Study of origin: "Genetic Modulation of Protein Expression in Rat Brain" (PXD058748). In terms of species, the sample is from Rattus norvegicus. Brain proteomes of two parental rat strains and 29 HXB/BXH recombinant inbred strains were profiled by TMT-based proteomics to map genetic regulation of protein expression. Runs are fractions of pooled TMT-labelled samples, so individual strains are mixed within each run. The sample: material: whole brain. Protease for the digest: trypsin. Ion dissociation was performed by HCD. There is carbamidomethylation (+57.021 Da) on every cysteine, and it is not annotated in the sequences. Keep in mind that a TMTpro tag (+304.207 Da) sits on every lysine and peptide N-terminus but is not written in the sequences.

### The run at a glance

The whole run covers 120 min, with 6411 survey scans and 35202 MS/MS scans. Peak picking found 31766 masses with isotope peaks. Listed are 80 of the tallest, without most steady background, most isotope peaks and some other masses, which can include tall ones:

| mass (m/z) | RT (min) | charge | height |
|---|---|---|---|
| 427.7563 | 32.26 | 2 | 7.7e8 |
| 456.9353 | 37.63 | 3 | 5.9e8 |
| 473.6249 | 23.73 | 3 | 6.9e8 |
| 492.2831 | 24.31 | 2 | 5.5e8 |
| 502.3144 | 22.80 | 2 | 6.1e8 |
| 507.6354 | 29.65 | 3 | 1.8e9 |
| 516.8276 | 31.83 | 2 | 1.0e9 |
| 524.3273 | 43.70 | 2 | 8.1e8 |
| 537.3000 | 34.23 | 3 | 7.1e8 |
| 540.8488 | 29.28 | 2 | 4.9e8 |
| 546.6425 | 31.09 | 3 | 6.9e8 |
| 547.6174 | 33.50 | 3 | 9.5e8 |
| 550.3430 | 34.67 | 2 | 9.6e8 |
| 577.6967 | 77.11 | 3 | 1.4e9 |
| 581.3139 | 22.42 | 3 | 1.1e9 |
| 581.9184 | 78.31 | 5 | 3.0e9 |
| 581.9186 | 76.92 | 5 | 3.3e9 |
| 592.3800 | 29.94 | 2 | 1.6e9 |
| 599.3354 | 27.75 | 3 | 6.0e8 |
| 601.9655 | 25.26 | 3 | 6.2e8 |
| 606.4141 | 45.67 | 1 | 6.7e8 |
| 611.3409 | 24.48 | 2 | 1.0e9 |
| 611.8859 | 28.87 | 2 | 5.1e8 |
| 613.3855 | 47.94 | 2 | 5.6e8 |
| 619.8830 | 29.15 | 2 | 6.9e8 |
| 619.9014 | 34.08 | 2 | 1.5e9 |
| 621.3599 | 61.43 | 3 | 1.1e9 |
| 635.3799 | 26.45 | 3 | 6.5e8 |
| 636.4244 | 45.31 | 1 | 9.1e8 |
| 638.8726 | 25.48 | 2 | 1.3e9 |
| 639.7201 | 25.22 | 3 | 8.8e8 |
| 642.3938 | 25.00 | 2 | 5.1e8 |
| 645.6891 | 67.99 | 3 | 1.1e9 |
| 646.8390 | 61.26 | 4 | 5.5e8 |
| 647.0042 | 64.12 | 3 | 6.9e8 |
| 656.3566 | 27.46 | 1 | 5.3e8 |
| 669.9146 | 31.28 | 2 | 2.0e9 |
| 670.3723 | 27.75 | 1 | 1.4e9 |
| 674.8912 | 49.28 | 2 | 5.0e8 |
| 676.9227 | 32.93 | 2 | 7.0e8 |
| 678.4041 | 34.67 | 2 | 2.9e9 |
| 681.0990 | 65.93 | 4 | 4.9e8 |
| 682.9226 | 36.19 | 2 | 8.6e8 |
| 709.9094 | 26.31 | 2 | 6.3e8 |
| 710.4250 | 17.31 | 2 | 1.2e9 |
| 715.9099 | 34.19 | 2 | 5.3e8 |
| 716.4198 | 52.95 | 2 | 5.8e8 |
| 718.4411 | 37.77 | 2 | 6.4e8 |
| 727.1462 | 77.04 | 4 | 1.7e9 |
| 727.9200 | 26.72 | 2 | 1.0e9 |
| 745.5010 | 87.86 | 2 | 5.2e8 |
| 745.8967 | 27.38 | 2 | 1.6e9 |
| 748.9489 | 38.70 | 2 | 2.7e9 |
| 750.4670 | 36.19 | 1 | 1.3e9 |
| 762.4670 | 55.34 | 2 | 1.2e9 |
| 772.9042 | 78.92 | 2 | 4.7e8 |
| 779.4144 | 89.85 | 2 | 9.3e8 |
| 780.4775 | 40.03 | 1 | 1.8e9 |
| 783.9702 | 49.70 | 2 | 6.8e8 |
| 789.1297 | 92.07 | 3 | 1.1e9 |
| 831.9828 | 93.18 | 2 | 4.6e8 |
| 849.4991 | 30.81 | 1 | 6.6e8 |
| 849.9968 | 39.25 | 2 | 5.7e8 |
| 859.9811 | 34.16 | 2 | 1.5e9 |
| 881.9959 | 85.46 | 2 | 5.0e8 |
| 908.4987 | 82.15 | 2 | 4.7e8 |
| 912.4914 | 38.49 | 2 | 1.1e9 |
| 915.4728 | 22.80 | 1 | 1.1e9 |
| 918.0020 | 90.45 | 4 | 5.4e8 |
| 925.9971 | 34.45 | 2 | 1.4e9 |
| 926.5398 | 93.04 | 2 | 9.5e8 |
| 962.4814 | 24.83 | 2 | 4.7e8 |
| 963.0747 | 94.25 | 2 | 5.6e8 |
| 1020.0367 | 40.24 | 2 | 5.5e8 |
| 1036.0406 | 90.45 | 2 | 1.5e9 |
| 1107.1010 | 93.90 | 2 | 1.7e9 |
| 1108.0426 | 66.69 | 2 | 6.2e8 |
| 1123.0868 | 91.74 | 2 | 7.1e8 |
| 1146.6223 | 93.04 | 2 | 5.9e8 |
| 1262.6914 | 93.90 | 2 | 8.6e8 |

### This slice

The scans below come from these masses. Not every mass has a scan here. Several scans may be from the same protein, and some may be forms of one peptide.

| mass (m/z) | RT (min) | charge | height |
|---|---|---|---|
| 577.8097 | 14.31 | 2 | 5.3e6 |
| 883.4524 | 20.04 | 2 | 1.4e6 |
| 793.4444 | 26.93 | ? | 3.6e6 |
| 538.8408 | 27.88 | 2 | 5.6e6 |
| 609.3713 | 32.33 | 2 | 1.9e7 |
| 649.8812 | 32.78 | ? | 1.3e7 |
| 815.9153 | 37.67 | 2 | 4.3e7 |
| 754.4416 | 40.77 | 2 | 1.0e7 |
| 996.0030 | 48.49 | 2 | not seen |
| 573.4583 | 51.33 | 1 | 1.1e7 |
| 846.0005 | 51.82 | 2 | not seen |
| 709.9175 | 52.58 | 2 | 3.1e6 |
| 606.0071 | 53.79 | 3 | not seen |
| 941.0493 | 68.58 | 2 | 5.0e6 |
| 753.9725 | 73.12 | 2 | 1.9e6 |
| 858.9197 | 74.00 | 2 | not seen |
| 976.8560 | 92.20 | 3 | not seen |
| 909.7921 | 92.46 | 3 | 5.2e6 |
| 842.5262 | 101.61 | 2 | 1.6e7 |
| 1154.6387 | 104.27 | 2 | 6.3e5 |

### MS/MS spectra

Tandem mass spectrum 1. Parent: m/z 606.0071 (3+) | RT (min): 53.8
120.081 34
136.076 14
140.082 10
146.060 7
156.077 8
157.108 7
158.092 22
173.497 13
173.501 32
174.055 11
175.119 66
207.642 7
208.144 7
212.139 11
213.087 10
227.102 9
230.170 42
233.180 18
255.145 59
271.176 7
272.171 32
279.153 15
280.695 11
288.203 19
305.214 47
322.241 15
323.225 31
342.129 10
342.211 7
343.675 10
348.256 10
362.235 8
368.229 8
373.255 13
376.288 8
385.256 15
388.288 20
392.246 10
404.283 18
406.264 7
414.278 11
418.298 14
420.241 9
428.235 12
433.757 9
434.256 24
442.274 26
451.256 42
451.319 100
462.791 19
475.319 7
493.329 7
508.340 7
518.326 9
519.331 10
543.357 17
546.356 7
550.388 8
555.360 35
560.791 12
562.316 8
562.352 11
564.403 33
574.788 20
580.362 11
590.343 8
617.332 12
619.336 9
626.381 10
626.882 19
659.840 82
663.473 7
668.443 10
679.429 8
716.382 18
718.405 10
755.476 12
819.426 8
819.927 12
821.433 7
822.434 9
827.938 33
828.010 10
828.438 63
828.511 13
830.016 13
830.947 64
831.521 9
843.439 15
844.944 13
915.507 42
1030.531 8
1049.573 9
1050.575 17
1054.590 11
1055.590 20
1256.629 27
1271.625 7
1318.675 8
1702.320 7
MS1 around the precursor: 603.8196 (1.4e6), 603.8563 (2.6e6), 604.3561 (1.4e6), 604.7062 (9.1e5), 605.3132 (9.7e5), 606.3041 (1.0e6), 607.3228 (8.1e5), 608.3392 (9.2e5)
Peaks accounted for:
175.12: y1
272.17: y2
385.26: y3
555.36: y5
668.44: y6
755.48: y7
915.51: y8
1030.53: y9
1256.63: y11
404.28: b1
280.70: b2++
451.26: b5++
574.79: b7++
1318.68: b9
659.84: b9++
716.38: b10++
157.11: y1-H2O
158.09: y1-NH3
255.15: y2-NH3
368.23: y3-NH3
543.36: b2-NH3
376.29: a1
342.13: internal PED
305.21: cleaved tag
Proposed peptide: VRPEDCSIGLLPR
Confidence: 99%

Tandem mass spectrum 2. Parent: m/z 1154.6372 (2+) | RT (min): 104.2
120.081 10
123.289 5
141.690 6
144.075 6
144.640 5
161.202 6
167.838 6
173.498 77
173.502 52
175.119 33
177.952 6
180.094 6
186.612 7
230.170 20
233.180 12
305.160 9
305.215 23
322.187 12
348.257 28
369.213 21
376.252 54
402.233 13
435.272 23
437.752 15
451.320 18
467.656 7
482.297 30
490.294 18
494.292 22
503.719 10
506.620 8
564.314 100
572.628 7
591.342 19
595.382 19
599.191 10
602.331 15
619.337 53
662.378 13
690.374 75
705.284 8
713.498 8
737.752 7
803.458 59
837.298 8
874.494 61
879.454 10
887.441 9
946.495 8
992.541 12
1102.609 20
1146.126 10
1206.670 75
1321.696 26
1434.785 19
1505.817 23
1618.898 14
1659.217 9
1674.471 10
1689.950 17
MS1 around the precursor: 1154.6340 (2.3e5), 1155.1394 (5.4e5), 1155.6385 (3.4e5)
Peaks accounted for:
175.12: y1
322.19: y2
435.27: y3
564.31: y4
879.45: y7
992.54: y8
1206.67: y10
1321.70: y11
1434.79: y12
1505.82: y13
1618.90: y14
1689.95: y15
376.25: b1
490.29: b2
619.34: b3
690.37: b4
803.46: b5
874.49: b6
1102.61: b8
305.16: y2-NH3
348.26: a1
591.34: a3
662.38: a4
1146.13: p-NH3++
120.08: immonium F
305.22: cleaved tag
Proposed peptide: ANEALAIDTLLISDELFR
Confidence: 99%

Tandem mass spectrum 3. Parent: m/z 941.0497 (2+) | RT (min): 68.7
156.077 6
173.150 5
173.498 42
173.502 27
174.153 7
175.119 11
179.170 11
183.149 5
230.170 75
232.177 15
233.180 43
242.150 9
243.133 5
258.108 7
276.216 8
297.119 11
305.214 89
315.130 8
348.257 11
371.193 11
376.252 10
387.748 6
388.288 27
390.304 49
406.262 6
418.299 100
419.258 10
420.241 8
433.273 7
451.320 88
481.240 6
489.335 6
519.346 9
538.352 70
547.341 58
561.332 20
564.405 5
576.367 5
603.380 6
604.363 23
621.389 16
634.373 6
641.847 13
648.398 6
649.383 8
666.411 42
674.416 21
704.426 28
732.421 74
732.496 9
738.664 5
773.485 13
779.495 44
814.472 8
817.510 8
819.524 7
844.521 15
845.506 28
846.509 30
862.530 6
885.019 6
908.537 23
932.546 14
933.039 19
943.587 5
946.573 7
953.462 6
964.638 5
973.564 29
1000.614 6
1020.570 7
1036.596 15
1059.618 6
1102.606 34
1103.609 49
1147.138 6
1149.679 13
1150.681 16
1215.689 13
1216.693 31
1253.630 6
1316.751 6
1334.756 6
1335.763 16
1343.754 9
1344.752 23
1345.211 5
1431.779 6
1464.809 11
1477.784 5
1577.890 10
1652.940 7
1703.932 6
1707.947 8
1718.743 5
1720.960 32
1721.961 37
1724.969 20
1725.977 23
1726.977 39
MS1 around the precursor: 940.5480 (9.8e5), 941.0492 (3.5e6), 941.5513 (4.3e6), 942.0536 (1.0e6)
Peaks accounted for:
451.32: y1
538.35: y2
666.41: y3
779.50: y4
908.54: y5
1036.60: y6
1149.68: y7
1334.76: y9
418.30: b1
547.34: b2
604.36: b3
732.42: b4
845.51: b5
973.56: b6
1102.61: b7
1215.69: b8
1343.75: b9
648.40: y3-H2O
649.38: y3-NH3
1316.75: y9-H2O
390.30: a1
519.35: a2
576.37: a3
704.43: a4
817.51: a5
932.55: p-NH3++
242.15: internal QL
243.13: internal EL
258.11: internal QE
297.12: internal EGQ-H2O
315.13: internal EGQ
371.19: internal LQE
305.21: cleaved tag
846.51: b5 isotope
1150.68: y7 isotope
Proposed peptide: LEGQLQELQSK
Confidence: 99%

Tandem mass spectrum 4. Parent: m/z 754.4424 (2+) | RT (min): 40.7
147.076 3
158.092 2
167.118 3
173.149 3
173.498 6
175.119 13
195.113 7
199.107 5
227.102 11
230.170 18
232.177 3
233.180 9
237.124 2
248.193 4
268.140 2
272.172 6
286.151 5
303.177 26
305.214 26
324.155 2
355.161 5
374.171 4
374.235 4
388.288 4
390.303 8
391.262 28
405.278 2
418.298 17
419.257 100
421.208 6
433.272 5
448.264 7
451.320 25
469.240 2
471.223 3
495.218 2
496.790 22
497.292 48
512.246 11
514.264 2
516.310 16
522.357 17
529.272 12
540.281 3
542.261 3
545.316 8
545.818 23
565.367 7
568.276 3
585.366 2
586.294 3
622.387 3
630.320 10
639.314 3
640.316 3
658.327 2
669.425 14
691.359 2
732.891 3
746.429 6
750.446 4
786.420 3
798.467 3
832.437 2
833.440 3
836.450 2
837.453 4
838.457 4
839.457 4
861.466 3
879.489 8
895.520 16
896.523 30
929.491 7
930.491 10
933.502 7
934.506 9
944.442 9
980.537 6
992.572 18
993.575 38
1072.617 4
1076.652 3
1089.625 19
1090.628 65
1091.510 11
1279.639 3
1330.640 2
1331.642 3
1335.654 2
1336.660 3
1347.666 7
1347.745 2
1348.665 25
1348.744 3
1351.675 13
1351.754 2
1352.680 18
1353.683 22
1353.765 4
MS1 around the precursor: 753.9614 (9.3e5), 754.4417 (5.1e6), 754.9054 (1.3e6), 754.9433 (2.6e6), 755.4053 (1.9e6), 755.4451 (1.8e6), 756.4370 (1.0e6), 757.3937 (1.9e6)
Peaks accounted for:
451.32: y1
522.36: y2
669.43: y3
798.47: y4
895.52: y5
448.26: y5++
992.57: y6
496.79: y6++
1089.63: y7
545.32: y7++
419.26: b1
516.31: b2
839.46: b5
391.26: a1
585.37: a3
324.16: internal PPE
374.17: internal PEF
421.21: internal PPPE
471.22: internal PPEF
542.26: internal PPEFA
568.28: internal PPPEF
639.31: internal PPPEFA
305.21: cleaved tag
Proposed peptide: NPPPEFAK
Confidence: 99%

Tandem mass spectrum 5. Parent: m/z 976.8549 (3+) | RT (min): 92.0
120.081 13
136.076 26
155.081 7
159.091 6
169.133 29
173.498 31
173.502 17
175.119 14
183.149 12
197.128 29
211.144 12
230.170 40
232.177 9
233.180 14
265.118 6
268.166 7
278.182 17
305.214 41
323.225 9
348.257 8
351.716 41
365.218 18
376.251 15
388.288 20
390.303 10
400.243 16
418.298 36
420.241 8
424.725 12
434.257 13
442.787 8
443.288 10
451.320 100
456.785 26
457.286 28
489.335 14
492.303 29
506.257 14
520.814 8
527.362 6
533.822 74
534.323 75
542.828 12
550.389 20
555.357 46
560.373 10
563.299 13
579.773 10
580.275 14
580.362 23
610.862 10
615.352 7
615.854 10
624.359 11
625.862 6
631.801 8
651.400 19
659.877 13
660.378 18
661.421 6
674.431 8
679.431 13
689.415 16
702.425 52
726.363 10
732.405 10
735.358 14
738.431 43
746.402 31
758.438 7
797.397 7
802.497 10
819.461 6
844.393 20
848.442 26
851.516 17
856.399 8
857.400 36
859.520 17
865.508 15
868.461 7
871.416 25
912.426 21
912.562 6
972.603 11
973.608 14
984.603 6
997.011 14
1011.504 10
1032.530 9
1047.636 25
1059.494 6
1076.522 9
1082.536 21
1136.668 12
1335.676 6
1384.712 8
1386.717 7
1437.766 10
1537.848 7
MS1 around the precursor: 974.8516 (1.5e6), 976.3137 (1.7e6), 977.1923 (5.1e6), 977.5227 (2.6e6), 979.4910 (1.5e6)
Peaks accounted for:
451.32: y1
550.39: y2
679.43: y3
865.51: y4
1437.77: y9
434.26: b1
563.30: b2
726.36: b3
797.40: b4
912.43: b5
1059.49: b6
746.40: b7++
868.46: b9++
997.01: b11++
1032.53: b12++
661.42: y3-H2O
120.08: immonium F
136.08: immonium Y
159.09: immonium W
305.21: cleaved tag
Proposed peptide: EEYADFKPFEQAWEVK
Confidence: 99%

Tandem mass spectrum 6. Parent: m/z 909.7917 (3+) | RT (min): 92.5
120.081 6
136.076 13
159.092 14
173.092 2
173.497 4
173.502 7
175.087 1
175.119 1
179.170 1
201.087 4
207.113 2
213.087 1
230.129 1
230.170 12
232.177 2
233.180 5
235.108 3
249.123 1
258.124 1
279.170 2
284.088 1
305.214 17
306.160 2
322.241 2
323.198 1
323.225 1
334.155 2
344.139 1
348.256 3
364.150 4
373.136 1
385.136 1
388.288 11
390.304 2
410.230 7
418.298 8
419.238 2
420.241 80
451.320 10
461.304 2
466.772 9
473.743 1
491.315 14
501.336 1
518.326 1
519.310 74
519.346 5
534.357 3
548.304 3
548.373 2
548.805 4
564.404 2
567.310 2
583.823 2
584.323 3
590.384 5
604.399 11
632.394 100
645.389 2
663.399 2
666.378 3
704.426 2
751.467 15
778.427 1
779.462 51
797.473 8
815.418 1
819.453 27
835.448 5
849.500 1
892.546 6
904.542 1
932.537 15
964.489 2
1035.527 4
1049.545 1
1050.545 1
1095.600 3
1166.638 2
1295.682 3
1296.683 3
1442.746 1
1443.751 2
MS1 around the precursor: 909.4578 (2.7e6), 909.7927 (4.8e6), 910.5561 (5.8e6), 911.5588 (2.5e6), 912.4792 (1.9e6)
Peaks accounted for:
451.32: y1
418.30: b1
519.35: b2
590.38: b3
704.43: b4
819.45: b5
932.54: b6
1095.60: b7
1166.64: b8
1295.68: b9
1442.75: b10
534.36: y2-CH4SO
663.40: y3-CH4SO
778.43: y4-CH4SO
835.45: y5-CH4SO
964.49: y6-CH4SO
1035.53: y7-CH4SO
501.34: b2-H2O
390.30: a1
904.54: a6
120.08: immonium F
136.08: immonium Y
159.09: immonium W
305.21: cleaved tag
1296.68: b9 isotope
1443.75: b10 isotope
Proposed peptide: LTANDIYAEFWAEGDEM(ox)K
Confidence: 90%

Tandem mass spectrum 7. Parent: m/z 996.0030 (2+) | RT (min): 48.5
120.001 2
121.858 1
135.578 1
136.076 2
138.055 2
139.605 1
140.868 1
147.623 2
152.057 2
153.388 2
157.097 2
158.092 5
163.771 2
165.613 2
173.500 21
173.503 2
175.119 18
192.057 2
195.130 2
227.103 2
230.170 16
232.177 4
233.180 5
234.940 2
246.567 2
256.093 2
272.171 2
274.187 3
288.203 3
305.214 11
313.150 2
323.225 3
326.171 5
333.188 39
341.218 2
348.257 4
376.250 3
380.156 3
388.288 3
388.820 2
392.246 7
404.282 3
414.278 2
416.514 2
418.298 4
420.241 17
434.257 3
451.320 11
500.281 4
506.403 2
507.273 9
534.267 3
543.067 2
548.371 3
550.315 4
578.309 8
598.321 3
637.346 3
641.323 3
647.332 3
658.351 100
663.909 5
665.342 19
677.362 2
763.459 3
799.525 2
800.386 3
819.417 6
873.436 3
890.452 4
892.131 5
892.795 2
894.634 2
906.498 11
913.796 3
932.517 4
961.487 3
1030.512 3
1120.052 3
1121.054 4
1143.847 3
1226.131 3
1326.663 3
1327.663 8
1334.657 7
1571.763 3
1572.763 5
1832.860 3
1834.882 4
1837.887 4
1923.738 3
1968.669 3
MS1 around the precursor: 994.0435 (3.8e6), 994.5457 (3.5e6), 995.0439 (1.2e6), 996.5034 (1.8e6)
Peaks accounted for:
175.12: y1
333.19: y3
658.35: y6
1030.51: y10
1326.66: y14
1571.76: y17
420.24: b1
507.27: b2
578.31: b3
665.34: b4
819.42: b6
890.45: b7
961.49: b8
158.09: y1-NH3
641.32: y6-NH3
647.33: b4-H2O
392.25: a1
550.32: a3
637.35: a4
313.15: internal ASPG
326.17: internal LDP
305.21: cleaved tag
Proposed peptide: DSASPGAASGLDPLDSAR
Confidence: 99%

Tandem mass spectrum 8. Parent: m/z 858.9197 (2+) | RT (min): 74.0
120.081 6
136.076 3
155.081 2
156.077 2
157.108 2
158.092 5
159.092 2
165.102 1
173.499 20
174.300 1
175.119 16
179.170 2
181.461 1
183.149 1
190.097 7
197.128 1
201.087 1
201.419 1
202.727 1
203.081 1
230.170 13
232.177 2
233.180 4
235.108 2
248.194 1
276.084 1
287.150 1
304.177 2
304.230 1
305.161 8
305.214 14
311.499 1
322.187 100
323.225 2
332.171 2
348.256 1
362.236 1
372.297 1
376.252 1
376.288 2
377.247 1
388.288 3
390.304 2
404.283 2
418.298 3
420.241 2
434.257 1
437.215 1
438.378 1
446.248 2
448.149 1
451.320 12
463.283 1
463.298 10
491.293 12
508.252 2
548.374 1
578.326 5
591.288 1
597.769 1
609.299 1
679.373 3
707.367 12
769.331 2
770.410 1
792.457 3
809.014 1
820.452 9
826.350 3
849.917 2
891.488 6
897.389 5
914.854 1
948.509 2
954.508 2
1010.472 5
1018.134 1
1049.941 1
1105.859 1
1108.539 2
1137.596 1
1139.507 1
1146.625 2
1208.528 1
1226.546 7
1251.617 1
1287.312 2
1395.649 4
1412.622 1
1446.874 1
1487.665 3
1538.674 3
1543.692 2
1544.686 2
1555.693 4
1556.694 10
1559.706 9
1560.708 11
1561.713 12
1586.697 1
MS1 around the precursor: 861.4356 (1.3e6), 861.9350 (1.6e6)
Peaks accounted for:
175.12: y1
322.19: y2
437.22: y3
508.25: y4
609.30: y5
769.33: y6
826.35: y7
897.39: y8
1010.47: y9
1139.51: y10
1226.55: y11
491.29: b1
578.33: b2
707.37: b3
820.45: b4
891.49: b5
948.51: b6
1108.54: b7
1395.65: b10
157.11: y1-H2O
158.09: y1-NH3
304.18: y2-H2O
305.16: y2-NH3
591.29: y5-H2O
1208.53: y11-H2O
463.30: a1
679.37: a3
792.46: a4
849.92: p-H2O++
448.15: internal CTAD
120.08: immonium F
159.09: immonium W
305.21: cleaved tag
Proposed peptide: WSELAGCTADFR
Confidence: 99%

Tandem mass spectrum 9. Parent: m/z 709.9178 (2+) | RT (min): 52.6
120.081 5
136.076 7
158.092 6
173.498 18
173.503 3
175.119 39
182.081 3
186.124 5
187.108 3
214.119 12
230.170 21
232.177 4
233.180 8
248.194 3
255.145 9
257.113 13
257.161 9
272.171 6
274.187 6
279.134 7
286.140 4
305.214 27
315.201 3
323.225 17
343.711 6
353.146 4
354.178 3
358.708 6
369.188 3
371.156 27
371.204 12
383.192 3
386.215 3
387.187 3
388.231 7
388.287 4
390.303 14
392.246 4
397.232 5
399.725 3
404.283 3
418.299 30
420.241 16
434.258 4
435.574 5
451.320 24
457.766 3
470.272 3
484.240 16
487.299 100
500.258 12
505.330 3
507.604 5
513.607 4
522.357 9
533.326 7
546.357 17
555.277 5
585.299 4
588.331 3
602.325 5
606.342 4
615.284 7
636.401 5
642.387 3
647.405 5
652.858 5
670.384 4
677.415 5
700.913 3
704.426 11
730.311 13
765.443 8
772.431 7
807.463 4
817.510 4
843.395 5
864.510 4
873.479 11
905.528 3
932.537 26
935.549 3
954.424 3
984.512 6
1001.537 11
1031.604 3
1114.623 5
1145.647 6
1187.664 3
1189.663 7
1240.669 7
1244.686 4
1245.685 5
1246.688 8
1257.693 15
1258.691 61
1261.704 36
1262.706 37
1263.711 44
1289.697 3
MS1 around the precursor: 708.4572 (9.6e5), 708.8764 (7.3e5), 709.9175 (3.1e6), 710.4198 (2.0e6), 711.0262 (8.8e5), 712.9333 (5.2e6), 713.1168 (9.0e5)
Peaks accounted for:
175.12: y1
274.19: y2
388.23: y3
487.30: y4
602.33: y5
772.43: y7
873.48: y8
1001.54: y9
418.30: b1
546.36: b2
647.41: b3
704.43: b4
817.51: b5
932.54: b6
1031.60: b7
1145.65: b8
158.09: y1-NH3
257.16: y2-NH3
371.20: y3-NH3
470.27: y4-NH3
585.30: y5-NH3
984.51: y9-NH3
390.30: a1
700.91: p-H2O++
286.14: internal GLD
387.19: internal TGLD
305.21: cleaved tag
Proposed peptide: LQTGLDVNVR
Confidence: 99%

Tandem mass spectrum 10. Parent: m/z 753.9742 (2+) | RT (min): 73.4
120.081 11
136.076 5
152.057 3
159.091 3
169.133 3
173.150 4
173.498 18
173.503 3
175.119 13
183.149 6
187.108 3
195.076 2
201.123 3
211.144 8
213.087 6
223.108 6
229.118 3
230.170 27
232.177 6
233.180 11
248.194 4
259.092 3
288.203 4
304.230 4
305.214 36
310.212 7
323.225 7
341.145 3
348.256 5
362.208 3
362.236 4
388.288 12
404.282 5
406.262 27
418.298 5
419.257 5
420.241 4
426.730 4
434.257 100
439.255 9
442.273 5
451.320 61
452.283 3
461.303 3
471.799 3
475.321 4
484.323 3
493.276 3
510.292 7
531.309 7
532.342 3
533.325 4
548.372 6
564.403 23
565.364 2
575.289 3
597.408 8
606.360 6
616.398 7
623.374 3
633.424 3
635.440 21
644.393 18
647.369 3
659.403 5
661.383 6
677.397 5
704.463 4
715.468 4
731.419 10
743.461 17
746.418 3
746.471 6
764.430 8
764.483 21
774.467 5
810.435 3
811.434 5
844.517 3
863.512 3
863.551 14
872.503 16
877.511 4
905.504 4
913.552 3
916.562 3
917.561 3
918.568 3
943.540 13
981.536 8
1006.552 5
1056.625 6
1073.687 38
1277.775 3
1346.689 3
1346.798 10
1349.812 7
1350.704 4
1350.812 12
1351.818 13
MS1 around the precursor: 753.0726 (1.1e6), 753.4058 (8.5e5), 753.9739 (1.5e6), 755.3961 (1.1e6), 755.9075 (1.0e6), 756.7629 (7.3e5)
Peaks accounted for:
451.32: y1
564.40: y2
635.44: y3
764.48: y4
863.55: y5
1073.69: y7
434.26: b1
531.31: b2
644.39: b3
743.46: b4
872.50: b5
943.54: b6
1056.63: b7
746.47: y4-H2O
406.26: a1
616.40: a3
715.47: a4
183.15: internal PL-CO
201.12: internal VE-CO
211.14: internal PL
229.12: internal VE
310.21: internal PLV
439.26: internal PLVE
510.29: internal PLVEA
623.37: internal PLVEAL
305.21: cleaved tag
Proposed peptide: EPLVEALK
Confidence: 99%

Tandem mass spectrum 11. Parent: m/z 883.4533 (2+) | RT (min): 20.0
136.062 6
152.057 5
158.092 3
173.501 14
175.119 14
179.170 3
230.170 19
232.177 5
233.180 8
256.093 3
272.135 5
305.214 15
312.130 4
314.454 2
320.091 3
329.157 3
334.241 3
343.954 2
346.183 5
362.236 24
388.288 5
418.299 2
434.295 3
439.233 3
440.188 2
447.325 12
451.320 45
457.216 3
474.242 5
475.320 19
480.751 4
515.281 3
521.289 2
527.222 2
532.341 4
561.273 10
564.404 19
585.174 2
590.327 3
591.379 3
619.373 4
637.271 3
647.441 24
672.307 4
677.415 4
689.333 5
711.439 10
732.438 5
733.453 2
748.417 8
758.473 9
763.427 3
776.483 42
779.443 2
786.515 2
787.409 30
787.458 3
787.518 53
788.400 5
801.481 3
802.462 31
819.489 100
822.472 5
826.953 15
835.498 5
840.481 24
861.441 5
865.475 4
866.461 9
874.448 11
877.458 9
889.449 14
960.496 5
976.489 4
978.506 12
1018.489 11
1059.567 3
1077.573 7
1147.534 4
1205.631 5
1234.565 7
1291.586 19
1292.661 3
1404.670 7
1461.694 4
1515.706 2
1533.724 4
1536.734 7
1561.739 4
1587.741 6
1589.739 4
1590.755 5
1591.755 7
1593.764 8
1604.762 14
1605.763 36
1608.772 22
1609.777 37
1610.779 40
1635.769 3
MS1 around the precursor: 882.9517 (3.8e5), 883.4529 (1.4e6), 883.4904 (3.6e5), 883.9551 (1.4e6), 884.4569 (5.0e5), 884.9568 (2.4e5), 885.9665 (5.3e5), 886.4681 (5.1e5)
Peaks accounted for:
175.12: y1
346.18: y3
474.24: y4
561.27: y5
689.33: y6
788.40: y7
889.45: y8
1018.49: y9
1147.53: y10
1234.57: y11
1291.59: y12
1404.67: y13
362.24: b1
475.32: b2
532.34: b3
619.37: b4
748.42: b5
877.46: b6
978.51: b7
1077.57: b8
1205.63: b9
1292.66: b10
158.09: y1-NH3
272.14: y2-NH3
329.16: y3-NH3
457.22: y4-NH3
672.31: y6-NH3
960.50: b7-H2O
1059.57: b8-H2O
334.24: a1
447.33: a2
591.38: a4
874.45: p-H2O++
305.21: cleaved tag
Proposed peptide: GIGSEETVQSQGNR
Confidence: 99%

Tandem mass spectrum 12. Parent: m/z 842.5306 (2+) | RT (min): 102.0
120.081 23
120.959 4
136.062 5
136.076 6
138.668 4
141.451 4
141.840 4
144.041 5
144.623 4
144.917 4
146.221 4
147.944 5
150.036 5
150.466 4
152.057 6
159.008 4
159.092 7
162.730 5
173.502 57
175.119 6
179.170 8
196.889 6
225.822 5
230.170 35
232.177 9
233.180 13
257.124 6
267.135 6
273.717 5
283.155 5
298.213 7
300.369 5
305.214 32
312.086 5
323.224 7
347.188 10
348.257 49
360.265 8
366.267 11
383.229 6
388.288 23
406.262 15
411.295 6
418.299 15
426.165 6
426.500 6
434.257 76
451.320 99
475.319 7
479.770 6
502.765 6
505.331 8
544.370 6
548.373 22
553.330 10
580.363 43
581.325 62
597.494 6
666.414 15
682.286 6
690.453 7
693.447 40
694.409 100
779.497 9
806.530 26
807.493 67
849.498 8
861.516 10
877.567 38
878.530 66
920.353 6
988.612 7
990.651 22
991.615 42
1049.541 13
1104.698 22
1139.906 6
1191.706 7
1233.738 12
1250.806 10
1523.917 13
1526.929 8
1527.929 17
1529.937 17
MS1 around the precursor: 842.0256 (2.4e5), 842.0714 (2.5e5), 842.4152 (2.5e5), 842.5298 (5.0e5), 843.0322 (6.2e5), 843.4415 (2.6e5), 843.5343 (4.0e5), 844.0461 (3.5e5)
Peaks accounted for:
451.32: y1
580.36: y2
693.45: y3
806.53: y4
877.57: y5
990.65: y6
1250.81: y8
434.26: b1
581.33: b2
694.41: b3
807.49: b4
878.53: b5
991.62: b6
1104.70: b7
1233.74: b8
406.26: a1
553.33: a2
666.41: a3
779.50: a4
298.21: internal LIA
411.30: internal LIAL
120.08: immonium F
305.21: cleaved tag
Proposed peptide: EFLIALLEK
Confidence: 99%

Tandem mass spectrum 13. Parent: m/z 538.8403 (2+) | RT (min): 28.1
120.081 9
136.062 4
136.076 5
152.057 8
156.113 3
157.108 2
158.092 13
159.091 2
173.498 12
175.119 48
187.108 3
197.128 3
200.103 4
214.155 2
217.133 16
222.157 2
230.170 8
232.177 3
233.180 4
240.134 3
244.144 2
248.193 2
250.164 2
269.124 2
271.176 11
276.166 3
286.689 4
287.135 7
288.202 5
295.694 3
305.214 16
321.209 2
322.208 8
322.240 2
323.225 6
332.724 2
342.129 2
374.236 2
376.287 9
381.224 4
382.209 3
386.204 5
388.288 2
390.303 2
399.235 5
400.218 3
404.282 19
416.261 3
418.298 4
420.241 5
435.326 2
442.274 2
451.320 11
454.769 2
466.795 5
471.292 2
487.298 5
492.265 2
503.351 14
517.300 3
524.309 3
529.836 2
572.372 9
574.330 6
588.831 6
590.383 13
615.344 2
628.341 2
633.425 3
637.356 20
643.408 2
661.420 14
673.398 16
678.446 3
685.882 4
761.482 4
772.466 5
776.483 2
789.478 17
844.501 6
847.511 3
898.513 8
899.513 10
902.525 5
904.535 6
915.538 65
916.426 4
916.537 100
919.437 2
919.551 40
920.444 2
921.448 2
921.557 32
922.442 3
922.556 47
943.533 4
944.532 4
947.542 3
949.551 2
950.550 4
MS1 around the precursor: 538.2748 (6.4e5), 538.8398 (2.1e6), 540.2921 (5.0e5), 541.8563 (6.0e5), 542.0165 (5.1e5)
Peaks accounted for:
175.12: y1
288.20: y2
416.26: y3
487.30: y4
574.33: y5
673.40: y6
404.28: b1
503.35: b2
590.38: b3
661.42: b4
789.48: b5
157.11: y1-H2O
158.09: y1-NH3
271.18: y2-NH3
399.24: y3-NH3
572.37: b3-H2O
643.41: b4-H2O
376.29: a1
633.43: a4
761.48: a5
529.84: p-H2O++
269.12: internal SAQ-H2O
287.14: internal SAQ
386.20: internal VSAQ
400.22: internal SAQI
305.21: cleaved tag
Proposed peptide: VVSAQIR
Confidence: 99%

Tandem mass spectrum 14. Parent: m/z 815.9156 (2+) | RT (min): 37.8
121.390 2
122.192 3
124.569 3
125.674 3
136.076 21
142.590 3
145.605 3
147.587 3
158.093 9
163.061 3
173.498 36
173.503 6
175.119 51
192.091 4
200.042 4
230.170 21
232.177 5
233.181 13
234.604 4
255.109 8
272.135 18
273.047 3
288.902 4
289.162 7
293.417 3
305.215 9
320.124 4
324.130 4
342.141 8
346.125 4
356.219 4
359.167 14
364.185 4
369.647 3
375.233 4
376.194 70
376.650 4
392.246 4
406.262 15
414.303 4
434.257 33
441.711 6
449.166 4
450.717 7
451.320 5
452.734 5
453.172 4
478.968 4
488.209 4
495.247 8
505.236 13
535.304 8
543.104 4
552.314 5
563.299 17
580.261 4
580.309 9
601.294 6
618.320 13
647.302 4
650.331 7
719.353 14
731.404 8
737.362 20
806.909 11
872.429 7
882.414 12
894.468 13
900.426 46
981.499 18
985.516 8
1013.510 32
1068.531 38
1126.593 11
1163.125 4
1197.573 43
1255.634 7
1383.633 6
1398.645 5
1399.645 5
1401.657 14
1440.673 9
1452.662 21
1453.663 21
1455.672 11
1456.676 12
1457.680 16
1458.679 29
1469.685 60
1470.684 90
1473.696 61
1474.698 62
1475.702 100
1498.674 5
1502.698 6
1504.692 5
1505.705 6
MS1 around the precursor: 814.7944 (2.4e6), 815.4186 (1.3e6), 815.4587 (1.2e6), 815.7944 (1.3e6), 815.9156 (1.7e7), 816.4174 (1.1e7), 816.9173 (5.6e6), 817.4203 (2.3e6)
Peaks accounted for:
175.12: y1
289.16: y2
376.19: y3
505.24: y4
618.32: y5
731.40: y6
894.47: y7
981.50: y8
1068.53: y9
1197.57: y10
434.26: b1
563.30: b2
650.33: b3
737.36: b4
900.43: b5
1013.51: b6
1126.59: b7
1255.63: b8
158.09: y1-NH3
272.14: y2-NH3
359.17: y3-NH3
488.21: y4-NH3
601.29: y5-NH3
719.35: b4-H2O
882.41: b5-H2O
406.26: a1
535.30: a2
872.43: a5
985.52: a6
806.91: p-H2O++
356.22: internal LLE
364.19: internal SYL
136.08: immonium Y
305.22: cleaved tag
Proposed peptide: EESSYLLESNR
Confidence: 99%

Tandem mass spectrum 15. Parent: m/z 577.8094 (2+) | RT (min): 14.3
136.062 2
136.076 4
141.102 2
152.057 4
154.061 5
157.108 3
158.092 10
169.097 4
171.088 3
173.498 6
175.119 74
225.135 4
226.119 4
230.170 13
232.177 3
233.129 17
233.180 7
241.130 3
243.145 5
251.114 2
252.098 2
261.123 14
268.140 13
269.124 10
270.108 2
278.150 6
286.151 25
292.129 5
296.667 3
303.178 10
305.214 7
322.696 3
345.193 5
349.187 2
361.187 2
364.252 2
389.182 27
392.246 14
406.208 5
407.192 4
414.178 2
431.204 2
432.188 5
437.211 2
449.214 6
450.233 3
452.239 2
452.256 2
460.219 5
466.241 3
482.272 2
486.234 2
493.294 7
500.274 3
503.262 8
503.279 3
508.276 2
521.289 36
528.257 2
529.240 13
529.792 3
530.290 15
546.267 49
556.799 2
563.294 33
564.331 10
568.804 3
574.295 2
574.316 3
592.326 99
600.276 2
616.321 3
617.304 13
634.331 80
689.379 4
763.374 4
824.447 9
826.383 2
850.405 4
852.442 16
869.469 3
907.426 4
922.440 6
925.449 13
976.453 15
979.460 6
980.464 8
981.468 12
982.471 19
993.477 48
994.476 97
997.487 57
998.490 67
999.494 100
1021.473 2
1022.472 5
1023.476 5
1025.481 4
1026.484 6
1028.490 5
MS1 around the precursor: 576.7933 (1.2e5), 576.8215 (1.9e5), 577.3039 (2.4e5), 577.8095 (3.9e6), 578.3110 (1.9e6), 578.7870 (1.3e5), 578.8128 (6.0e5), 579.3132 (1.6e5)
Peaks accounted for:
175.12: y1
303.18: y2
466.24: y3
563.29: y4
634.33: y5
763.37: y6
392.25: b1
521.29: b2
592.33: b3
689.38: b4
852.44: b5
157.11: y1-H2O
158.09: y1-NH3
286.15: y2-NH3
449.21: y3-NH3
546.27: y4-NH3
617.30: y5-NH3
503.28: b2-H2O
574.32: b3-H2O
364.25: a1
493.29: a2
564.33: a3
824.45: a5
568.80: p-H2O++
389.18: internal PYQ
460.22: internal APYQ
136.08: immonium Y
305.21: cleaved tag
Proposed peptide: SEAPYQR
Confidence: 99%

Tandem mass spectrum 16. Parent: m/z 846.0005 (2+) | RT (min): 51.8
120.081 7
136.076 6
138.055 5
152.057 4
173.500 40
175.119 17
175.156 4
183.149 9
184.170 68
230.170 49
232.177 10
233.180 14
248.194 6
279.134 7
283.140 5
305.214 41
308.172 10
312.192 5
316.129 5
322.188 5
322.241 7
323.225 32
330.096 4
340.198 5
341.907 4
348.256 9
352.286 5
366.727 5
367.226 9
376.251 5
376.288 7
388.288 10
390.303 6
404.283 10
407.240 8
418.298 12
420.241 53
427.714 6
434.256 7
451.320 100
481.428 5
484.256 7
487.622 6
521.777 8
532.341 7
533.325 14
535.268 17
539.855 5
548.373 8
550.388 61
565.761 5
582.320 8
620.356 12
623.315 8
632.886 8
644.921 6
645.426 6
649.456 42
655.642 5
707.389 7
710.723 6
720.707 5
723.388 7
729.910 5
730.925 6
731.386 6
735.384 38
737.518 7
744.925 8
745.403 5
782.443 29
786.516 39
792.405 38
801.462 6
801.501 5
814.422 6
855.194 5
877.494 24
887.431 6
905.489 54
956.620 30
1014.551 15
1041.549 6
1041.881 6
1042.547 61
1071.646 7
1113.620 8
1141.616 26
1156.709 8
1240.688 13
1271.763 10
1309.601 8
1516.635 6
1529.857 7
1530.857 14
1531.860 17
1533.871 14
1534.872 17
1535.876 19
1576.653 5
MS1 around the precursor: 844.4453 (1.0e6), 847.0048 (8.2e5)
Peaks accounted for:
451.32: y1
550.39: y2
649.46: y3
786.52: y4
956.62: y6
1071.65: y7
1271.76: y9
420.24: b1
533.33: b2
620.36: b3
735.38: b4
792.41: b5
905.49: b6
1042.55: b7
521.78: b7++
1141.62: b8
1240.69: b9
707.39: a4
877.49: a6
1014.55: a7
1113.62: a8
308.17: internal GIH
407.24: internal GIHV
305.21: cleaved tag
Proposed peptide: DLSDGIHVVK
Confidence: 99%

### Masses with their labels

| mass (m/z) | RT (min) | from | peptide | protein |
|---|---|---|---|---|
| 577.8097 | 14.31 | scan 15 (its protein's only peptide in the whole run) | SEAPYQR | Ipo4 (rests on one peptide) |
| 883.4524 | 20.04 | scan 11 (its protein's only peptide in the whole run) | GIGSEETVQSQGNR | Hecw1 (rests on one peptide) |
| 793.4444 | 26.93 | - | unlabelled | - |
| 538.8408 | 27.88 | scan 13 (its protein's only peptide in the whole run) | VVSAQIR | Mthfd1 (rests on one peptide) |
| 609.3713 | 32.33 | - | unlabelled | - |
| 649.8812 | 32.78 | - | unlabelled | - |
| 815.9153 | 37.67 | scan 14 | EESSYLLESNR | Rufy3 |
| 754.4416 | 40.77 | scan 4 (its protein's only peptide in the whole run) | NPPPEFAK | Kpna6 (rests on one peptide) |
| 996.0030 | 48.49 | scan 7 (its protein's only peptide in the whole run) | DSASPGAASGLDPLDSAR | Hcn2 (rests on one peptide) |
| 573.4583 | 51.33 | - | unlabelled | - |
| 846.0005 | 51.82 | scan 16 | DLSDGIHVVK | Ckap4 |
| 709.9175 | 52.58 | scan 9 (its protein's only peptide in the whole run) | LQTGLDVNVR | Mindy2 (rests on one peptide) |
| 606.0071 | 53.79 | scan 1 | VRPEDCSIGLLPR | Ptprt |
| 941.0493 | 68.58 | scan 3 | LEGQLQELQSK | Myh11 |
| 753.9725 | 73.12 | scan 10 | EPLVEALK | Tex2 |
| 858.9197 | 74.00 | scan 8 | WSELAGCTADFR | Lman2 |
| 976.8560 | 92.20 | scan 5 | EEYADFKPFEQAWEVK | Rtn4 |
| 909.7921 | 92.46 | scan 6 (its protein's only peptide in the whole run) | LTANDIYAEFWAEGDEM(ox)K | Pde10a (rests on one peptide) |
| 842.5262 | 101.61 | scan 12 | EFLIALLEK | Dnajc13 |
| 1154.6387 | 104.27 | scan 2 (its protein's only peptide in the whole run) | ANEALAIDTLLISDELFR | Pelo (rests on one peptide) |